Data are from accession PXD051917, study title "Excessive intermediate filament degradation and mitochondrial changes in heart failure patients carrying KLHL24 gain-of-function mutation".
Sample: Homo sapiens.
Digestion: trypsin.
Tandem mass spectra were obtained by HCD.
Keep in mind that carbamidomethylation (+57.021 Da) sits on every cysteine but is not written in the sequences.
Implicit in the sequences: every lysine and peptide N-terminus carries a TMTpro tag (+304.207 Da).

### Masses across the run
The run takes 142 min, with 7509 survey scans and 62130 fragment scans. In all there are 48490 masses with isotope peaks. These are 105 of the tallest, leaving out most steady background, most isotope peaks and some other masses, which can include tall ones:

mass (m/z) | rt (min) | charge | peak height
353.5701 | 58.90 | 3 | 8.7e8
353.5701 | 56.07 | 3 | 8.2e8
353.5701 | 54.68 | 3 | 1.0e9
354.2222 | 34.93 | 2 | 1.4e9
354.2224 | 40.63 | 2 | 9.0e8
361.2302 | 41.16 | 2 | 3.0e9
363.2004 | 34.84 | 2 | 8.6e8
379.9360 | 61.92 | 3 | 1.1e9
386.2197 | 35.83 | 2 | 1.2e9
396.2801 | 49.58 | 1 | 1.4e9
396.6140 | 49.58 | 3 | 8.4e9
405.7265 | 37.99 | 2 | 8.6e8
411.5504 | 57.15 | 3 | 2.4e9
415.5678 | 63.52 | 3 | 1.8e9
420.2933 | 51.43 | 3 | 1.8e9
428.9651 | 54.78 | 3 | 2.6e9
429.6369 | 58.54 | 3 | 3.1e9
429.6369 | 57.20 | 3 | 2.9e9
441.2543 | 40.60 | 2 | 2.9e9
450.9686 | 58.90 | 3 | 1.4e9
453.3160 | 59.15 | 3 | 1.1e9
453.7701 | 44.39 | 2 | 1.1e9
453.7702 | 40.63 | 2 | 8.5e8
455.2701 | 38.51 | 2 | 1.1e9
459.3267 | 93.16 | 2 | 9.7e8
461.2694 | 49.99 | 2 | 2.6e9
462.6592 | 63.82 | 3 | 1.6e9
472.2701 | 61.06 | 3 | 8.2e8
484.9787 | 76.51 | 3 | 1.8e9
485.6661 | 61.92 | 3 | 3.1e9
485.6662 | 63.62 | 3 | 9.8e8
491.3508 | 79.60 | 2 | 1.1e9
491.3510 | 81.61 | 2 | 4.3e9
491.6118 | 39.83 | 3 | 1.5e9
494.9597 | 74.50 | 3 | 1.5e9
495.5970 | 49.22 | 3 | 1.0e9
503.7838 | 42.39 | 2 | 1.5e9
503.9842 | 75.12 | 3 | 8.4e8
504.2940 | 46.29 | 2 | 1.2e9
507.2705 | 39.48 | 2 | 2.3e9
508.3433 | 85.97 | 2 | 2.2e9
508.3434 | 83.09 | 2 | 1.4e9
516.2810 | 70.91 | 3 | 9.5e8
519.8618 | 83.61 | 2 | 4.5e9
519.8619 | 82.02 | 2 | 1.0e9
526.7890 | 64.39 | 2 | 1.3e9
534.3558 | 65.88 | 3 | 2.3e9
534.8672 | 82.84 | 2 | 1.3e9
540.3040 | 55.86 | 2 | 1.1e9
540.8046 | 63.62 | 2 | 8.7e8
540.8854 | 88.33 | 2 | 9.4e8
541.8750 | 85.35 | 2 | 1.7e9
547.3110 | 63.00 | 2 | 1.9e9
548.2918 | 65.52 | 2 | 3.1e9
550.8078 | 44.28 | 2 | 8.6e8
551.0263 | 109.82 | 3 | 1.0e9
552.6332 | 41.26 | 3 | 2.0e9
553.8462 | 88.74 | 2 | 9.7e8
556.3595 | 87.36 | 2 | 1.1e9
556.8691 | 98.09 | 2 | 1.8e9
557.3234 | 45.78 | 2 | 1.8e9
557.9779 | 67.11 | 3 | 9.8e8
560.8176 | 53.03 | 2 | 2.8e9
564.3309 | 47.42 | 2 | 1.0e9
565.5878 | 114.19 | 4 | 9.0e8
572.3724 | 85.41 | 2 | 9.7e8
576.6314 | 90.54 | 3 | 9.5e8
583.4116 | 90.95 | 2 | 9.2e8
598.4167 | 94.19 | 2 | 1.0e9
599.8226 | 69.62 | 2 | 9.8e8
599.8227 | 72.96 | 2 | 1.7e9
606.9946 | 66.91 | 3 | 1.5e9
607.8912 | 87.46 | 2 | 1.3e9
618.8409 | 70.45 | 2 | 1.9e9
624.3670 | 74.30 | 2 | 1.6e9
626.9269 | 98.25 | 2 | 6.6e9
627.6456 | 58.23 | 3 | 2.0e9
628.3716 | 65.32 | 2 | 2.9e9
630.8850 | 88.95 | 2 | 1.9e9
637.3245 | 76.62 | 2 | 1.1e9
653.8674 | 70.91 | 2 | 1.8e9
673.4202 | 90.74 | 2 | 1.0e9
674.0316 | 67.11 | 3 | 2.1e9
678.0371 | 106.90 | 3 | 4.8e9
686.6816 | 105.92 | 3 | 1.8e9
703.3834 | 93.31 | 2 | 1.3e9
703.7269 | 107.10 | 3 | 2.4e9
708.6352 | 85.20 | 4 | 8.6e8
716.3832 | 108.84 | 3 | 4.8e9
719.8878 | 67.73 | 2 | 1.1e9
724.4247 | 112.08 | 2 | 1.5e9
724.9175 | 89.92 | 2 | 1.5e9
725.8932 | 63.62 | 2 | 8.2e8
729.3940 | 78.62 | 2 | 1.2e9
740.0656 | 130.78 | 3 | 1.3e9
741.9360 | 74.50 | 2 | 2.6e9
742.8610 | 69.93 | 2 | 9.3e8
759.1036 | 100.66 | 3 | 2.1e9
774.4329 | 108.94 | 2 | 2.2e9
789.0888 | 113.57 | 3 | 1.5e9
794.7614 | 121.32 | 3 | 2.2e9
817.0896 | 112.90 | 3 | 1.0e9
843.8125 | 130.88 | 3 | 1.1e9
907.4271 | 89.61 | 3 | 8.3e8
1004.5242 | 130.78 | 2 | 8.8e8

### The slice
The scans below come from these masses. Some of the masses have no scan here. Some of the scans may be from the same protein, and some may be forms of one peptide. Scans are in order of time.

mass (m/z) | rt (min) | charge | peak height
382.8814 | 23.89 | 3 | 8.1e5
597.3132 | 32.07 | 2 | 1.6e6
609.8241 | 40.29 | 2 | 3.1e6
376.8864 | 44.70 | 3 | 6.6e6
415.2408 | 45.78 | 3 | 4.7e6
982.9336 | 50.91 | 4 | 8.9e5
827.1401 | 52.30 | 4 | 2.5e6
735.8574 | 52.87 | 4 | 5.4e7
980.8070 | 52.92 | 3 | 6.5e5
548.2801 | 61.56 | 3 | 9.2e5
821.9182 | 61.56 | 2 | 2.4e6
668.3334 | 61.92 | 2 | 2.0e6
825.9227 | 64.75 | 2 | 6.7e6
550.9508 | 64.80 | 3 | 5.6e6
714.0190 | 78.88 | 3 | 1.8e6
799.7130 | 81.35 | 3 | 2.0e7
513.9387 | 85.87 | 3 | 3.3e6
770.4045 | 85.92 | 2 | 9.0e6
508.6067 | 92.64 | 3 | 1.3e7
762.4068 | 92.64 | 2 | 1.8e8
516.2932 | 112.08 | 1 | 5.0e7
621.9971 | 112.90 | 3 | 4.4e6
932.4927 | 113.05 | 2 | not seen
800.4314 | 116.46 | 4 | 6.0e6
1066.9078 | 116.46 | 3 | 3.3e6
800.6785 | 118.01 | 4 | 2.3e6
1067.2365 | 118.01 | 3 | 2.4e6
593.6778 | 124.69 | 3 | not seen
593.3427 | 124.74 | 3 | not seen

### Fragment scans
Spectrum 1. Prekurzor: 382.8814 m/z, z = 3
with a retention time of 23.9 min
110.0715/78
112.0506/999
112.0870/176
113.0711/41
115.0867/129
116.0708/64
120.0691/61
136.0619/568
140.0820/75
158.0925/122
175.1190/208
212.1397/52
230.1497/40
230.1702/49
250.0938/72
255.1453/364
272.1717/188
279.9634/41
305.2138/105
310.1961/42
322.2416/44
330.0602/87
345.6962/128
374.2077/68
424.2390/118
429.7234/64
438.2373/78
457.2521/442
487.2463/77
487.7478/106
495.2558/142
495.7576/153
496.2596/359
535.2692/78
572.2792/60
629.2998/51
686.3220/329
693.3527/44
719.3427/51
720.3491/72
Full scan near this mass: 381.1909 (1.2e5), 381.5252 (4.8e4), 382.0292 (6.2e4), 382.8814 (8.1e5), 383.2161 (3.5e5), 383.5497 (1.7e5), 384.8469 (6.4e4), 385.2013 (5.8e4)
Rank 1: RGGDGQPR
Probability: 0.99
Protein: Tudor domain-containing protein 3 (TDRD3, Q9H7E2)
What each peak is:
  112.0870 immonium R-NH3
  158.0925 y1-NH3
  175.1190 y1
  255.1453 y2-NH3
  272.1717 y2
  305.2138 tag ion
  345.6962 b4++
  374.2077 b5++
  429.7234 b6-NH3++
  438.2373 b6++
  457.2521 y4
  572.2792 y5
  629.2998 y6
  686.3220 y7

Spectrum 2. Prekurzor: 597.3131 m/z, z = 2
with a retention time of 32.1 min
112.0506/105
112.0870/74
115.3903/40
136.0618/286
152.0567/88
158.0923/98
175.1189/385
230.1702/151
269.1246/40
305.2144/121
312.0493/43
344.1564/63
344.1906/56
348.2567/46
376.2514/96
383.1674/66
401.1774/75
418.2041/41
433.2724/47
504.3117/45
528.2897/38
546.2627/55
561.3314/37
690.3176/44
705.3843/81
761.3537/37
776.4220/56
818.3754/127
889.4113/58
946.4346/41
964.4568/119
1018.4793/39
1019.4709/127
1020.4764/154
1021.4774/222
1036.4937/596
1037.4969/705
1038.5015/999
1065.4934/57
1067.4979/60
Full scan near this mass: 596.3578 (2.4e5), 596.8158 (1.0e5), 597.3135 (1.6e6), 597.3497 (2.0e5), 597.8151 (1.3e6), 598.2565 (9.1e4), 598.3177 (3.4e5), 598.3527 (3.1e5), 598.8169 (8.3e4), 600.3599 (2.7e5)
Rank 1: AGAGSGAGGER
Probability: 0.99
Protein: Alpha-1-syntrophin (SNTA1, Q13424)
What each peak is:
  112.0870 immonium R-NH3
  158.0923 y1-NH3
  175.1189 y1
  305.2144 tag ion
  344.1564 y3-NH3
  348.2567 a1
  376.2514 b1
  401.1774 y4-NH3
  418.2041 y4
  433.2724 b2
  504.3117 b3
  546.2627 y6
  561.3314 b4
  690.3176 y8
  705.3843 b6
  761.3537 y9
  776.4220 b7
  818.3754 y10

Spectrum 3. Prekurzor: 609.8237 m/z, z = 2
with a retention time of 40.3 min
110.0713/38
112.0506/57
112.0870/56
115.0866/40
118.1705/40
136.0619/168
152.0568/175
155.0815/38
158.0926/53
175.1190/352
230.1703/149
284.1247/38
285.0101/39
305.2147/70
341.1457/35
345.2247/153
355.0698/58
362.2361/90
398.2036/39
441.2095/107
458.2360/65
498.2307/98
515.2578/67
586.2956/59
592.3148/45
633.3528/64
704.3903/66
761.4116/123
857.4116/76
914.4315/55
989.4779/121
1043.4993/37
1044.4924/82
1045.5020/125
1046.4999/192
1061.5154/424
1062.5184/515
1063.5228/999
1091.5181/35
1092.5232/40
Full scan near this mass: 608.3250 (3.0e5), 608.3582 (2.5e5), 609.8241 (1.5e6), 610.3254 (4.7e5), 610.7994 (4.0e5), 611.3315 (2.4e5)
Rank 1: GPSSAGPGER
Probability: 0.99
Protein: Zinc finger protein 316 (ZNF316, A6NFI3)
What each peak is:
  112.0870 immonium R-NH3
  158.0926 y1-NH3
  175.1190 y1
  284.1247 internal PGE
  305.2147 tag ion
  341.1457 internal GPGE
  362.2361 b1
  441.2095 y4-NH3
  458.2360 y4
  498.2307 y5-NH3
  515.2578 y5
  586.2956 y6
  633.3528 b4
  704.3903 b5
  761.4116 b6
  857.4116 y9

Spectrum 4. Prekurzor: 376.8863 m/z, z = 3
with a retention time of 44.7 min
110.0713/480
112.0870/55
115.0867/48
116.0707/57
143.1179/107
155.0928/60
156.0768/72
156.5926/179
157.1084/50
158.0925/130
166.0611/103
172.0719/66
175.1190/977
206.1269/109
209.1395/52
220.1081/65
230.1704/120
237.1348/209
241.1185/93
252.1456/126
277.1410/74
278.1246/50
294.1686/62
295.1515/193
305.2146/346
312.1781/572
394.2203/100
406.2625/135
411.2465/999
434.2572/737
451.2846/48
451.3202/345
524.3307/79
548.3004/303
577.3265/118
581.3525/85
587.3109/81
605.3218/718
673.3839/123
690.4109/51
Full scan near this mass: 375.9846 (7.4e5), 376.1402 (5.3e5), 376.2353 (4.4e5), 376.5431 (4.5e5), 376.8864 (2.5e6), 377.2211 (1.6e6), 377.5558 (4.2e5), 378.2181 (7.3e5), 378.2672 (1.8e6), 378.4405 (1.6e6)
Rank 1: ENGIVHR
Probability: 0.99
Protein: Inhibitor of nuclear factor kappa-B kinase subunit epsilon (IKBKE, Q14164) (or a close relative)
What each peak is:
  110.0713 immonium H
  112.0870 immonium R-NH3
  156.5926 y2++
  157.1084 y1-H2O
  158.0925 y1-NH3
  172.0719 internal NG
  175.1190 y1
  206.1269 y3++
  209.1395 internal VH-CO
  237.1348 internal VH
  294.1686 y2-H2O
  295.1515 y2-NH3
  305.2146 tag ion
  312.1781 y2
  394.2203 y3-NH3
  406.2625 a1
  411.2465 y3
  434.2572 b1
  524.3307 y4
  548.3004 b2
  577.3265 a3
  581.3525 y5
  587.3109 b3-H2O
  605.3218 b3

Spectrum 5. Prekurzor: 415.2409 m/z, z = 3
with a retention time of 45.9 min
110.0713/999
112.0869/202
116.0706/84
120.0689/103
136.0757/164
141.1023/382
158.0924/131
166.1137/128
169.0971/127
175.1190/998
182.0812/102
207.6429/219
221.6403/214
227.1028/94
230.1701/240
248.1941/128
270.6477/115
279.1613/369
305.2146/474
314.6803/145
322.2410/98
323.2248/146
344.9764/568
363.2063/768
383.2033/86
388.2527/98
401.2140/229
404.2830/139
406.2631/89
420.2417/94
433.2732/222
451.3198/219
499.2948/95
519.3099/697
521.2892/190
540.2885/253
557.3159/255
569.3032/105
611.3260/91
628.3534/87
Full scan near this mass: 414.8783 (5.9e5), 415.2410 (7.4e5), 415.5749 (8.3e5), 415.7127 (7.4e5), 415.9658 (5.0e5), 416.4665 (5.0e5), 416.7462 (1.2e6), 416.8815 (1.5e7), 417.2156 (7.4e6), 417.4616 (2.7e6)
Rank 1: VDPAPERR
Probability: 0.99
Protein: Zinc finger protein 316 (ZNF316, A6NFI3)
What each peak is:
  112.0869 immonium R-NH3
  141.1023 internal PA-CO
  158.0924 y1-NH3
  166.1137 y2++
  169.0971 internal PA
  175.1190 y1
  227.1028 internal PE
  270.6477 y4-NH3++
  279.1613 y4++
  305.2146 tag ion
  314.6803 y5++
  363.2063 y6++
  383.2033 internal PER
  404.2830 b1
  519.3099 b2
  540.2885 y4-NH3
  557.3159 y4
  611.3260 y5-NH3
  628.3534 y5

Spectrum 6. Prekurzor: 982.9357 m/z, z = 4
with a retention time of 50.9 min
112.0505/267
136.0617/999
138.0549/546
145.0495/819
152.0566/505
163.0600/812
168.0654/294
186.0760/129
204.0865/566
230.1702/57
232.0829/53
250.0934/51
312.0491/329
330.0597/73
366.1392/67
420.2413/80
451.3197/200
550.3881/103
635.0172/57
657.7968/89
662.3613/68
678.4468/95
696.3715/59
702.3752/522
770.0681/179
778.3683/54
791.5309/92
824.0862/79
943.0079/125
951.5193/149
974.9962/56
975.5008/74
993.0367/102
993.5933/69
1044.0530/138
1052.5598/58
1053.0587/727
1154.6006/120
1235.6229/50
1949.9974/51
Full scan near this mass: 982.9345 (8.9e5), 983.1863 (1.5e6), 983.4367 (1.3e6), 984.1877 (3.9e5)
Rank 1: DN[Glycan:HexNAc2Hex10]HTHSDIQVK
Probability: 0.90
Protein: 5'-3' exonuclease PLD3 (PLD3, Q8IV08)
What each peak is:
  138.0549 HexNAc fragment
  168.0654 HexNAc-2H2O
  186.0760 HexNAc-H2O
  204.0865 HexNAc
  366.1392 HexHexNAc
  420.2413 b1
  451.3197 y1
  550.3881 y2
  678.4468 y3
  702.3752 Y1+++
  770.0681 Y2+++
  791.5309 y4
  824.0862 Y3+++
  951.5193 Y0++
  993.5933 y6
  1053.0587 Y1++
  1154.6006 Y2++
  1235.6229 Y3++

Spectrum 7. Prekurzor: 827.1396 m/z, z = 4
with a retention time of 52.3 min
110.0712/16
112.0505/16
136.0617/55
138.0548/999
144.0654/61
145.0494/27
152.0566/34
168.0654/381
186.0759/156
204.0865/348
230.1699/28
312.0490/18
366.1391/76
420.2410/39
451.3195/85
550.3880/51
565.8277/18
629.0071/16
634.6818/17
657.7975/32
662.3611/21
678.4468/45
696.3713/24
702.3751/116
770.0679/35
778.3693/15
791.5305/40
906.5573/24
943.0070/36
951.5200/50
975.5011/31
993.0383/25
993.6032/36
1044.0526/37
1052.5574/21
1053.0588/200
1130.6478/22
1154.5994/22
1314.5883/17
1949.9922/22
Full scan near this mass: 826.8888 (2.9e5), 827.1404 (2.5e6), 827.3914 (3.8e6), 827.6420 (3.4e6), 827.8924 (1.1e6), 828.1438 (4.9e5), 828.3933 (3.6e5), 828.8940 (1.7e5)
Rank 1: DNHTHSDIQVK plus an N-glycan near 1404 Da; its composition is open
Probability: 0.90
Protein: 5'-3' exonuclease PLD3 (PLD3, Q8IV08)
What each peak is:
  110.0712 immonium H
  138.0548 HexNAc fragment
  144.0654 HexNAc fragment
  168.0654 HexNAc-2H2O
  186.0759 HexNAc-H2O
  204.0865 HexNAc
  366.1391 HexHexNAc
  420.2410 b1
  451.3195 y1
  550.3880 y2
  565.8277 y7++
  634.6818 Y0+++
  678.4468 y3
  702.3751 Y1+++
  770.0679 Y2+++
  791.5305 y4
  906.5573 y5
  951.5200 Y0++
  1053.0588 Y1++
  1130.6478 y7
  1154.5994 Y2++

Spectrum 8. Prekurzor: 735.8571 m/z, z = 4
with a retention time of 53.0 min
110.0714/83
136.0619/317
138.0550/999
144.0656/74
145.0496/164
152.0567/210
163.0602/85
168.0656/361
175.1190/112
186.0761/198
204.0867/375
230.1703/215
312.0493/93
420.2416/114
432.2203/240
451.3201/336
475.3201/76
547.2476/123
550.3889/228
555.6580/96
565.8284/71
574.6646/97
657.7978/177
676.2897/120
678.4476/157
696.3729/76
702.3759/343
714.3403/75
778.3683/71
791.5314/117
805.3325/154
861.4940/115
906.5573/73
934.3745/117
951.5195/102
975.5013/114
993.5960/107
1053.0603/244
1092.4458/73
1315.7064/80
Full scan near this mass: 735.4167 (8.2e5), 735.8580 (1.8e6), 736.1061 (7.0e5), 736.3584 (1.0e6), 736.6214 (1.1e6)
Rank 1: DNHTHSDIQVK with an N-glycan of about 1038 Da, composition not settled
Probability: 0.90
Protein: 5'-3' exonuclease PLD3 (PLD3, Q8IV08)
What each peak is:
  110.0714 immonium H
  138.0550 HexNAc fragment
  144.0656 HexNAc fragment
  168.0656 HexNAc-2H2O
  186.0761 HexNAc-H2O
  204.0867 HexNAc
  420.2416 b1
  451.3201 y1
  547.2476 b7-H2O++
  550.3889 y2
  565.8284 y7++
  678.4476 y3
  702.3759 Y1+++
  791.5314 y4
  906.5573 y5
  951.5195 Y0++
  993.5960 y6
  1053.0603 Y1++

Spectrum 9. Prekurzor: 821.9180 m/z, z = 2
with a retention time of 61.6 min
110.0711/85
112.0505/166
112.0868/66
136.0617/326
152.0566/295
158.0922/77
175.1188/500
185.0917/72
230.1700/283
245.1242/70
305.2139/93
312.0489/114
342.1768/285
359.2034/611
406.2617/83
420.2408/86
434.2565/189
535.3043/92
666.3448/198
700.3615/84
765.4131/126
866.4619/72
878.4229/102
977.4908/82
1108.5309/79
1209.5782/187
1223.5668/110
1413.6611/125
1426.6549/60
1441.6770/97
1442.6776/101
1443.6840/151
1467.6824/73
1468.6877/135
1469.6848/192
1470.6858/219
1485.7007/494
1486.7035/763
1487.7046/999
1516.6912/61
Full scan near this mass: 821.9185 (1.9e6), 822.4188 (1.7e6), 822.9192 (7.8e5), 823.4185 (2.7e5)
Rank 1: ETMVTSTTEPSR
Probability: 0.99
Protein: Glucosidase 2 subunit beta (PRKCSH, P14314)
What each peak is:
  112.0868 immonium R-NH3
  158.0922 y1-NH3
  175.1188 y1
  245.1242 y2-NH3
  305.2139 tag ion
  342.1768 y3-NH3
  359.2034 y3
  406.2617 a1
  434.2565 b1
  535.3043 b2
  666.3448 b3
  765.4131 b4
  866.4619 b5
  878.4229 y8
  977.4908 y9
  1108.5309 y10
  1209.5782 y11

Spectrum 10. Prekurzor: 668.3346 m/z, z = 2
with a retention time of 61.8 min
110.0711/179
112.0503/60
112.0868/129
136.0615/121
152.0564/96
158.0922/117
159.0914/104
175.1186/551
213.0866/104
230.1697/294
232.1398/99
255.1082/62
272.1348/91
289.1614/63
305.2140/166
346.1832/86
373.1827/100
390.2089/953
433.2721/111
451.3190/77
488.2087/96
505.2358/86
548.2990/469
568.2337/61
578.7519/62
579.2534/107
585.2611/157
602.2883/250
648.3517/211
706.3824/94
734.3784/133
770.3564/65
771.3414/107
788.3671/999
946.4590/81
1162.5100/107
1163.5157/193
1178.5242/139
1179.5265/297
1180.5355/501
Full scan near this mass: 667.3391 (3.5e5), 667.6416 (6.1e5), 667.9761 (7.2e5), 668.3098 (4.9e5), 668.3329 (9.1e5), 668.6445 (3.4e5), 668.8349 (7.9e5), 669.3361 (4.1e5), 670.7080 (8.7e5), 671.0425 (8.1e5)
Rank 1: QDWPDTNR
Probability: 0.99
Protein: [F-actin]-monooxygenase MICAL1 (MICAL1, Q8TDZ2)
What each peak is:
  112.0868 immonium R-NH3
  158.0922 y1-NH3
  159.0914 immonium W
  175.1186 y1
  213.0866 internal PD
  272.1348 y2-NH3
  289.1614 y2
  305.2140 tag ion
  373.1827 y3-NH3
  390.2089 y3
  433.2721 b1
  488.2087 y4-NH3
  505.2358 y4
  548.2990 b2
  585.2611 y5-NH3
  602.2883 y5
  706.3824 a3
  734.3784 b3
  770.3564 y6-H2O
  771.3414 y6-NH3
  788.3671 y6
  946.4590 b5

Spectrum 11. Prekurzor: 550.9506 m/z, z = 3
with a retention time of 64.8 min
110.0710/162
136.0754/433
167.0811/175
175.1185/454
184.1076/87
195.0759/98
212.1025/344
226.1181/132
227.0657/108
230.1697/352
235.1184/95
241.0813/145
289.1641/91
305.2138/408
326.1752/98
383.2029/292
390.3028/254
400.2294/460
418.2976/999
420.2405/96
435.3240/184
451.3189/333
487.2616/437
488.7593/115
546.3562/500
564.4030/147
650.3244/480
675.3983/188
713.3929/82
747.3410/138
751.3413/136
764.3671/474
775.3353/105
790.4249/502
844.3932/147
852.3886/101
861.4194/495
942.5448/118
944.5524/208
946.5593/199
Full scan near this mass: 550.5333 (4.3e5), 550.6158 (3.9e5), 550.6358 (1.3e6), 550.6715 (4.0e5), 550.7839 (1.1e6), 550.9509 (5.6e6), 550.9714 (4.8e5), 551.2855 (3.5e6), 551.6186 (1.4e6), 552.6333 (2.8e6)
Rank 1: LQEDPNYSPQR
Probability: 0.99
Protein: Large proline-rich protein BAG6 (BAG6, P46379)
What each peak is:
  136.0754 immonium Y
  175.1185 y1
  184.1076 internal PN-CO
  212.1025 internal PN
  226.1181 internal PQ
  305.2138 tag ion
  383.2029 y3-NH3
  390.3028 a1
  400.2294 y3
  418.2976 b1
  487.2616 y4
  546.3562 b2
  650.3244 y5
  675.3983 b3
  747.3410 y6-NH3
  764.3671 y6
  790.4249 b4
  844.3932 y7-NH3
  861.4194 y7

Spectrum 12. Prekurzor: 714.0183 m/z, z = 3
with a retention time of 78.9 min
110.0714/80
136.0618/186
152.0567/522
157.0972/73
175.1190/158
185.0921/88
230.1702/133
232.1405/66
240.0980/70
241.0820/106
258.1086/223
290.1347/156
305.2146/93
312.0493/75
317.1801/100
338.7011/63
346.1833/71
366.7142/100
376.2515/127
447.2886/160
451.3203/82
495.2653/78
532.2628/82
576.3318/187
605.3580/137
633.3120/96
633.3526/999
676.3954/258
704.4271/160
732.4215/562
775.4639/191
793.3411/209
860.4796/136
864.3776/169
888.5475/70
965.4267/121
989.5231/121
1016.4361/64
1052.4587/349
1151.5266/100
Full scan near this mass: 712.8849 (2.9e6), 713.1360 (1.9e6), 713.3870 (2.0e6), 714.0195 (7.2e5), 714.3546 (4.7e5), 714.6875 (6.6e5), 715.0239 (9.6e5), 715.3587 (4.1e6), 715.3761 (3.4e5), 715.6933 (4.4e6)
Rank 1: AAEGVQEVSTACTWNGR
Probability: 0.99
Protein: Alpha-1-syntrophin (SNTA1, Q13424)
What each peak is:
  157.0972 internal GV
  175.1190 y1
  232.1405 y2
  240.0980 internal QE-H2O
  258.1086 internal QE
  305.2146 tag ion
  346.1833 y3
  376.2515 b1
  447.2886 b2
  532.2628 y4
  576.3318 b3
  605.3580 a4
  633.3120 y5
  633.3526 b4
  704.4271 a5
  732.4215 b5
  793.3411 y6
  860.4796 b6
  864.3776 y7
  965.4267 y8
  989.5231 b7
  1052.4587 y9
  1151.5266 y10

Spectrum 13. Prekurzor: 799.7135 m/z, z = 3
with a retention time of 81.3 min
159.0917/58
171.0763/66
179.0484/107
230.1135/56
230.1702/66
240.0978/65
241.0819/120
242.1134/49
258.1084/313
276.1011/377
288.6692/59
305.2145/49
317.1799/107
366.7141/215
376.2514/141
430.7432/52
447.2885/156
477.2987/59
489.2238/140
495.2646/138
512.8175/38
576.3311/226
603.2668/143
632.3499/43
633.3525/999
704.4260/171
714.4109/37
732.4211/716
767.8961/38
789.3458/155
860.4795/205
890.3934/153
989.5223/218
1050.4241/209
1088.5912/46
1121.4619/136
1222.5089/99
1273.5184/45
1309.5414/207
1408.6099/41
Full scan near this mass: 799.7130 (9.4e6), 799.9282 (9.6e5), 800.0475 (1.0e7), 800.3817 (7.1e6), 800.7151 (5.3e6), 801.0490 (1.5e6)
Relative to scan 12, this peptide measures about 257.09 Da heavier. Recurring here: scan 12's b1, b2, b3, b4, b5, b6 and b7. Moved by the same mass: that scan's y2 to 489.2238 (y4 here), y3 to 603.2668 (y5 here), y4 to 789.3458 (y6 here), y5 to 890.3934 (y7 here), y6 to 1050.4241 (y8 here).
Rank 1: AAEGVQEVSTACTWNGRPC
Probability: 0.99
Protein: Alpha-1-syntrophin (SNTA1, Q13424)
What each peak is:
  159.0917 immonium W
  179.0484 y1
  230.1135 internal QE-CO
  240.0978 internal QE-H2O
  258.1084 internal QE
  276.1011 y2
  305.2145 tag ion
  376.2514 b1
  447.2885 b2
  489.2238 y4
  576.3311 b3
  603.2668 y5
  633.3525 b4
  704.4260 a5
  714.4109 b5-H2O
  732.4211 b5
  789.3458 y6
  860.4795 b6
  890.3934 y7
  989.5223 b7
  1050.4241 y8
  1088.5912 b8
  1121.4619 y9
  1222.5089 y10
  1309.5414 y11
  1408.6099 y12

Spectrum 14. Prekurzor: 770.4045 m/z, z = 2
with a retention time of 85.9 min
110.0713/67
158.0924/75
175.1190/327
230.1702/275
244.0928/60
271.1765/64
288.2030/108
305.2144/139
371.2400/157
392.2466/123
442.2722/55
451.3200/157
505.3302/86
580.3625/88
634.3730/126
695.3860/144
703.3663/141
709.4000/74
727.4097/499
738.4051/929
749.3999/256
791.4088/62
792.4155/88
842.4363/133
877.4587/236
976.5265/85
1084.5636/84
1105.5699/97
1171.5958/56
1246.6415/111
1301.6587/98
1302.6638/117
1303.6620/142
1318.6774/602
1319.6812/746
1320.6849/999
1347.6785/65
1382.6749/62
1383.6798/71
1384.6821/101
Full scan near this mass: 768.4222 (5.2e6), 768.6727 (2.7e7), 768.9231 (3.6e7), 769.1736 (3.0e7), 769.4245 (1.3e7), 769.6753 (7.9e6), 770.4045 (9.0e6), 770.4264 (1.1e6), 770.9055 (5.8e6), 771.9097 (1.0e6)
Rank 1: SLEDQVEM[Oxidation]LR
Probability: 0.99
Protein: Glucosidase 2 subunit beta (PRKCSH, P14314)
What each peak is:
  158.0924 y1-NH3
  175.1190 y1
  271.1765 y2-NH3
  288.2030 y2
  305.2144 tag ion
  371.2400 y3-CH4SO
  392.2466 b1
  505.3302 b2
  634.3730 b3
  727.4097 y6-CH4SO
  738.4051 precursor-CH4SO++
  749.3999 b4
  791.4088 y6
  842.4363 y7-CH4SO
  877.4587 b5
  976.5265 b6
  1084.5636 y9-CH4SO
  1105.5699 b7
  1347.6785 b9-H2O

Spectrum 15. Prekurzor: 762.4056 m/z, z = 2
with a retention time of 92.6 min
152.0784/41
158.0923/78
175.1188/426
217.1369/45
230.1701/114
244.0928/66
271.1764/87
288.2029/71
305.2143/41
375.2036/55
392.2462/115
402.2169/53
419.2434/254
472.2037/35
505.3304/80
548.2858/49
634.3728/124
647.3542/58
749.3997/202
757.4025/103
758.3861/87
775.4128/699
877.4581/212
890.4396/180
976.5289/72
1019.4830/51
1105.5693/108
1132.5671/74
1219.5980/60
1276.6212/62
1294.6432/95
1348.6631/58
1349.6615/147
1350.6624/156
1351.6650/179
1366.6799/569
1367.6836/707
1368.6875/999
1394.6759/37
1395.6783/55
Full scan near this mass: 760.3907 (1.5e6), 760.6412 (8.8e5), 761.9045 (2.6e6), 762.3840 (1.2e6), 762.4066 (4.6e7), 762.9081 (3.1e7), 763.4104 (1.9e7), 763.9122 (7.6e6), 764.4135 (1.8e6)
Compared with scan 14, the neutral mass is about 16.00 Da lighter. Shared peaks include scan 14's b2, b3, b4, b5, b6, b7, y1 and y2. Moved by the same mass: scan 14's y6 to 775.4128.
Rank 1: SLEDQVEMLR
Probability: 0.99
Protein: Glucosidase 2 subunit beta (PRKCSH, P14314)
What each peak is:
  158.0923 y1-NH3
  175.1188 y1
  244.0928 internal DQ
  271.1764 y2-NH3
  288.2029 y2
  305.2143 tag ion
  392.2462 b1
  402.2169 y3-NH3
  419.2434 y3
  472.2037 internal EDQV
  505.3304 b2
  548.2858 y4
  634.3728 b3
  647.3542 y5
  749.3997 b4
  757.4025 y6-H2O
  758.3861 y6-NH3
  775.4128 y6
  877.4581 b5
  890.4396 y7
  976.5289 b6
  1019.4830 y8
  1105.5693 b7
  1132.5671 y9

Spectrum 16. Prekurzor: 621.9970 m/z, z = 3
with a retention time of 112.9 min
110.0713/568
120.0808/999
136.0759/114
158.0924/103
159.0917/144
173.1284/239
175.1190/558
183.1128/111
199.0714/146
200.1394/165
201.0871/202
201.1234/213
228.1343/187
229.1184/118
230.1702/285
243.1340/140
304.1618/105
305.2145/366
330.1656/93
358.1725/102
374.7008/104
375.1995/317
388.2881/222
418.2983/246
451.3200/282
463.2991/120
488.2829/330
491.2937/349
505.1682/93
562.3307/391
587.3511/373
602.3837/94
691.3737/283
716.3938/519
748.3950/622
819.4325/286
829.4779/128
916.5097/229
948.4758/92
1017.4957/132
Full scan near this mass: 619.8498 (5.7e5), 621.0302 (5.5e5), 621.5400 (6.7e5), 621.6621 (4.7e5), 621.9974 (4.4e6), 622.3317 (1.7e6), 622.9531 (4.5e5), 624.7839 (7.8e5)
Rank 1: WAEGAESLEVLAER
Probability: 0.99
Protein: [F-actin]-monooxygenase MICAL1 (MICAL1, Q8TDZ2)
What each peak is:
  158.0924 y1-NH3
  159.0917 immonium W
  173.1284 internal SL-CO
  175.1190 y1
  183.1128 internal SL-H2O
  201.0871 internal AE
  201.1234 internal SL
  229.1184 internal EV
  243.1340 internal LE
  304.1618 y2
  305.2145 tag ion
  330.1656 internal ESL
  358.1725 y3-NH3
  375.1995 y3
  463.2991 a1
  488.2829 y4
  491.2937 b1
  562.3307 b2
  587.3511 y5
  691.3737 b3
  716.3938 y6
  748.3950 b4
  819.4325 b5
  829.4779 y7
  916.5097 y8
  948.4758 b6
  1017.4957 b7-H2O

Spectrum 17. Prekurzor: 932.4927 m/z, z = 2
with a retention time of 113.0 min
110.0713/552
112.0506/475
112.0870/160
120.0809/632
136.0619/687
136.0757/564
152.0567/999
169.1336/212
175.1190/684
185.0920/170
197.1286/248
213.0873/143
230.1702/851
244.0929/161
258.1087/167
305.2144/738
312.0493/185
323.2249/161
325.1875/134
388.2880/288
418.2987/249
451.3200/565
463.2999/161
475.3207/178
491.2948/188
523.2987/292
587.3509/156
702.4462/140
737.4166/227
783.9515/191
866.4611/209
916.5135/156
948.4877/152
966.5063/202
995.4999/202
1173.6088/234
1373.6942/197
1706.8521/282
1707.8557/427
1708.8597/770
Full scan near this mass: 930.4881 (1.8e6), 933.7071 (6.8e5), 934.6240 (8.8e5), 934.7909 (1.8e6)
The same neutral mass as scan 16, at another charge and at about the same time. The peaks in common include that scan's b1, b6, y1, y5 and y8.
Rank 1: WAEGAESLEVLAER
Probability: 0.90
Protein: [F-actin]-monooxygenase MICAL1 (MICAL1, Q8TDZ2)
What each peak is:
  112.0870 immonium R-NH3
  175.1190 y1
  305.2144 tag ion
  463.2999 a1
  491.2948 b1
  587.3509 y5
  916.5135 y8
  948.4877 b6
  1173.6088 y11
  1373.6942 y13

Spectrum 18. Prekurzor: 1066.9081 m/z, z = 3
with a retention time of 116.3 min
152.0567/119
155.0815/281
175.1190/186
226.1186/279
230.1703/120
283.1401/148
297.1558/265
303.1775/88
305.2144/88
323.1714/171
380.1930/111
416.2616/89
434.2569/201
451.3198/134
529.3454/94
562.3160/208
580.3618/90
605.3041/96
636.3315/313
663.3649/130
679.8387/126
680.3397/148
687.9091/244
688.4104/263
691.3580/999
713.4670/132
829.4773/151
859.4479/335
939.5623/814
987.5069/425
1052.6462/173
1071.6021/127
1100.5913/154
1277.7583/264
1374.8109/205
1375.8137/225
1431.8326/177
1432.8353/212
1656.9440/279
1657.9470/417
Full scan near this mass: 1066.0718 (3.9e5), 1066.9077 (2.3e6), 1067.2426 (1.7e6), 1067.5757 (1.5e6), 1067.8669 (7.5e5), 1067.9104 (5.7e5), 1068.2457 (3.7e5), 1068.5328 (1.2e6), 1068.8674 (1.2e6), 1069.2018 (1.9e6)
Rank 1: EQEPAQLNGAAEPGAGPPQLPEALLLQR
Probability: 0.99
Protein: Alpha-1-syntrophin (SNTA1, Q13424)
What each peak is:
  155.0815 internal PG
  175.1190 y1
  226.1186 internal PQ
  283.1401 internal PGAG
  297.1558 internal PAQ
  303.1775 y2
  305.2144 tag ion
  323.1714 internal PPQ
  380.1930 internal GPPQ
  416.2616 y3
  434.2569 b1
  529.3454 y4
  562.3160 b2
  636.3315 internal PQLPEA
  663.3649 a3
  687.9091 y12++
  688.4104 y12++ isotope
  691.3580 b3
  713.4670 y6
  859.4479 b5
  939.5623 y8
  987.5069 b6
  1052.6462 y9
  1100.5913 b7
  1277.7583 y11
  1374.8109 y12
  1375.8137 y12 isotope
  1431.8326 y13
  1432.8353 y13 isotope
  1656.9440 y16
  1657.9470 y16 isotope

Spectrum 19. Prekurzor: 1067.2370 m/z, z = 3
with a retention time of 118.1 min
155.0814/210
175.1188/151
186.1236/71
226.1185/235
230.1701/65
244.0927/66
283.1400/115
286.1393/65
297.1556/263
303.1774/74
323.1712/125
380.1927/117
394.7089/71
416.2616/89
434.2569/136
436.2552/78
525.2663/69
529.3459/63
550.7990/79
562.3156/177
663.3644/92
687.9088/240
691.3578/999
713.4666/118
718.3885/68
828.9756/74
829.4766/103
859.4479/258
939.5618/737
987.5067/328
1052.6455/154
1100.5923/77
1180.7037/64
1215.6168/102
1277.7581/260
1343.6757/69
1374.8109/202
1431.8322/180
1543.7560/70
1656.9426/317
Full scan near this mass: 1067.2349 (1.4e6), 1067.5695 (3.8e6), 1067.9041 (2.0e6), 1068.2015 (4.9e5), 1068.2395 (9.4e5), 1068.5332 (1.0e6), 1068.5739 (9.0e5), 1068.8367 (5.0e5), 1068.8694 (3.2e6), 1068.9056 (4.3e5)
Compared with scan 18, the neutral mass is about 0.99 Da heavier. The peaks in common include that scan's y6, y8, y9, y11, y12, y12++, y13 and y16.
Rank 1: EQEPAQLN[Deamidated]GAAEPGAGPPQLPEALLLQR
Probability: 0.99
Protein: Alpha-1-syntrophin (SNTA1, Q13424)
What each peak is:
  155.0814 internal PG
  175.1188 y1
  226.1185 internal PQ
  244.0927 internal N[Deamidated]GA
  283.1400 internal PGAG
  286.1393 internal LN[Deamidated]G
  297.1556 internal PAQ
  303.1774 y2
  323.1712 internal PPQ
  380.1927 internal GPPQ
  416.2616 y3
  434.2569 b1
  436.2552 internal PPQL
  525.2663 internal PAQLN[Deamidated]
  529.3459 y4
  562.3156 b2
  663.3644 a3
  687.9088 y12++
  691.3578 b3
  713.4666 y6
  828.9756 y16++
  829.4766 y16++ isotope
  859.4479 b5
  939.5618 y8
  987.5067 b6
  1052.6455 y9
  1100.5923 b7
  1180.7037 y10
  1215.6168 b8
  1277.7581 y11
  1343.6757 b10
  1374.8109 y12
  1431.8322 y13
  1543.7560 b12
  1656.9426 y16

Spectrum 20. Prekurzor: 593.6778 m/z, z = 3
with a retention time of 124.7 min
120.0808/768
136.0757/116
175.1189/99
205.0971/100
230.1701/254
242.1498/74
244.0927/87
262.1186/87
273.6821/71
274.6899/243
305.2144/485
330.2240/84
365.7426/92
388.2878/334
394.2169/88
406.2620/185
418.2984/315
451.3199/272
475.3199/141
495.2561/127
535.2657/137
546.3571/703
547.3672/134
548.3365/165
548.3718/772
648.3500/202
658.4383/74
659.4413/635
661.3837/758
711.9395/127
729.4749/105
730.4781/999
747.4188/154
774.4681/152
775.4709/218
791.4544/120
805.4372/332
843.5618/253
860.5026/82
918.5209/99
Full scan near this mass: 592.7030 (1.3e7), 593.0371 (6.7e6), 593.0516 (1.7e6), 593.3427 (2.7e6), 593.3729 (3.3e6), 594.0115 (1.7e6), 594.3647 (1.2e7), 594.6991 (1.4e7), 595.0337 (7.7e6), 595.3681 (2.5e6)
Rank 1: TPSASGLLVLASAMR as its M+1 isotope
Probability: 0.99
Protein: Dynein axonemal assembly factor 5 (DNAAF5, Q86Y56)
What each peak is:
  175.1189 y1
  305.2144 tag ion
  406.2620 b1
  475.3199 a2
  535.2657 y5
  648.3500 y6
  661.3837 b4
  747.4188 y7
  805.4372 b6
  860.5026 y8
  918.5209 b7

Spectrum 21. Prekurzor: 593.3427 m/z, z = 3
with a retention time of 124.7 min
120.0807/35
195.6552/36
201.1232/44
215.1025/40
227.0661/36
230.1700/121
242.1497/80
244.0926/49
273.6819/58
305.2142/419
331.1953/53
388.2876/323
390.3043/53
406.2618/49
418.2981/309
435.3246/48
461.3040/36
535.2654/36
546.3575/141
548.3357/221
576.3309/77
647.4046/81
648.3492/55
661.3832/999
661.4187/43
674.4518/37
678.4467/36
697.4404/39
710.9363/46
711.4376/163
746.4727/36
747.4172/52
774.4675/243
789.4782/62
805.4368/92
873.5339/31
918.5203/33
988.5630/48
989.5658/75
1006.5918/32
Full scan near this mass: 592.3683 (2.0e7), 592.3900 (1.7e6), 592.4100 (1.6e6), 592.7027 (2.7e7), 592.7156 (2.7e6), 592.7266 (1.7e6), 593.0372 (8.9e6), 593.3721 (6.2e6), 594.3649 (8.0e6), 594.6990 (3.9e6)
Rank 1: TPSASGLLVLASAMR
Probability: 0.99
Protein: Dynein axonemal assembly factor 5 (DNAAF5, Q86Y56)
What each peak is:
  305.2142 tag ion
  406.2618 b1
  535.2654 y5
  648.3492 y6
  661.3832 b4
  747.4172 y7
  805.4368 b6
  918.5203 b7

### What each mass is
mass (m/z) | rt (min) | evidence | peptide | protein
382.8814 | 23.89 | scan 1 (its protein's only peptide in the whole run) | RGGDGQPR | TDRD3 (rests on one peptide)
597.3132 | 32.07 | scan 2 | AGAGSGAGGER | SNTA1
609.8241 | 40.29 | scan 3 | GPSSAGPGER | ZNF316
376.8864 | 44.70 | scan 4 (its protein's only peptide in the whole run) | ENGIVHR | IKBKE (or a close relative) (rests on one peptide)
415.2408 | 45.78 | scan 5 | VDPAPERR | ZNF316
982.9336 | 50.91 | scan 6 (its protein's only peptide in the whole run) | DN[Glycan:HexNAc2Hex10]HTHSDIQVK | PLD3 (rests on one peptide)
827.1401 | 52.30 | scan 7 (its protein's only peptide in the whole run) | DNHTHSDIQVK plus an N-glycan near 1404 Da; its composition is open | PLD3 (rests on one peptide)
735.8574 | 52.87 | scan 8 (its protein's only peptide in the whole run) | DNHTHSDIQVK plus an N-glycan near 1038 Da; its composition is open | PLD3 (rests on one peptide)
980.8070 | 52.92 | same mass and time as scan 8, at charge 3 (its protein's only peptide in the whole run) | DNHTHSDIQVK carrying about 1038 Da of N-glycan of unsettled composition | PLD3 (rests on one peptide)
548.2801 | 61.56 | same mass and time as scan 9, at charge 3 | ETMVTSTTEPSR | PRKCSH
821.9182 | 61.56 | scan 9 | ETMVTSTTEPSR | PRKCSH
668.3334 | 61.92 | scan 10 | QDWPDTNR | MICAL1
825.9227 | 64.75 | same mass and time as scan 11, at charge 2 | LQEDPNYSPQR | BAG6
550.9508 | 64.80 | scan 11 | LQEDPNYSPQR | BAG6
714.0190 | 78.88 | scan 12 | AAEGVQEVSTACTWNGR | SNTA1
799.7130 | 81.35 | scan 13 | AAEGVQEVSTACTWNGRPC | SNTA1
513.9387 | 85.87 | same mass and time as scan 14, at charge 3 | SLEDQVEM[Oxidation]LR | PRKCSH
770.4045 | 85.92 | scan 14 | SLEDQVEM[Oxidation]LR | PRKCSH
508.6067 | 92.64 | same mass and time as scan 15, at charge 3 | SLEDQVEMLR | PRKCSH
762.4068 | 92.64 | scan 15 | SLEDQVEMLR | PRKCSH
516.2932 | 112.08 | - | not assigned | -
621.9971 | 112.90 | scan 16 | WAEGAESLEVLAER | MICAL1
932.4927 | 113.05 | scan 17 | WAEGAESLEVLAER | MICAL1
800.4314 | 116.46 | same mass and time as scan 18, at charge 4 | EQEPAQLNGAAEPGAGPPQLPEALLLQR | SNTA1
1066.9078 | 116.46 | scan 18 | EQEPAQLNGAAEPGAGPPQLPEALLLQR | SNTA1
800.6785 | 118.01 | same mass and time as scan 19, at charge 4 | EQEPAQLN[Deamidated]GAAEPGAGPPQLPEALLLQR | SNTA1
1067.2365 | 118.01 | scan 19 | EQEPAQLN[Deamidated]GAAEPGAGPPQLPEALLLQR | SNTA1
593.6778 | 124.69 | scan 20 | TPSASGLLVLASAMR as its M+1 isotope | DNAAF5
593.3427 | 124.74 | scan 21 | TPSASGLLVLASAMR | DNAAF5

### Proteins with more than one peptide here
- Scans 2, 12, 13, 18 and 19: 4 peptides of Alpha-1-syntrophin (SNTA1, Q13424). These scans cover residues 17-27, 58-85 and 403-421 of its 505 residues.
- Scans 3 and 5: 2 peptides of Zinc finger protein 316 (ZNF316, A6NFI3). These scans cover residues 570-577 and 962-971 of its 1004 residues.
- Scans 9, 14 and 15: 2 peptides of Glucosidase 2 subunit beta (PRKCSH, P14314). These scans cover residues 168-177 and 488-499 of its 528 residues.
- Scans 10, 16 and 17: 2 peptides of [F-actin]-monooxygenase MICAL1 (MICAL1, Q8TDZ2). These scans cover residues 311-318 and 423-436 of its 1067 residues.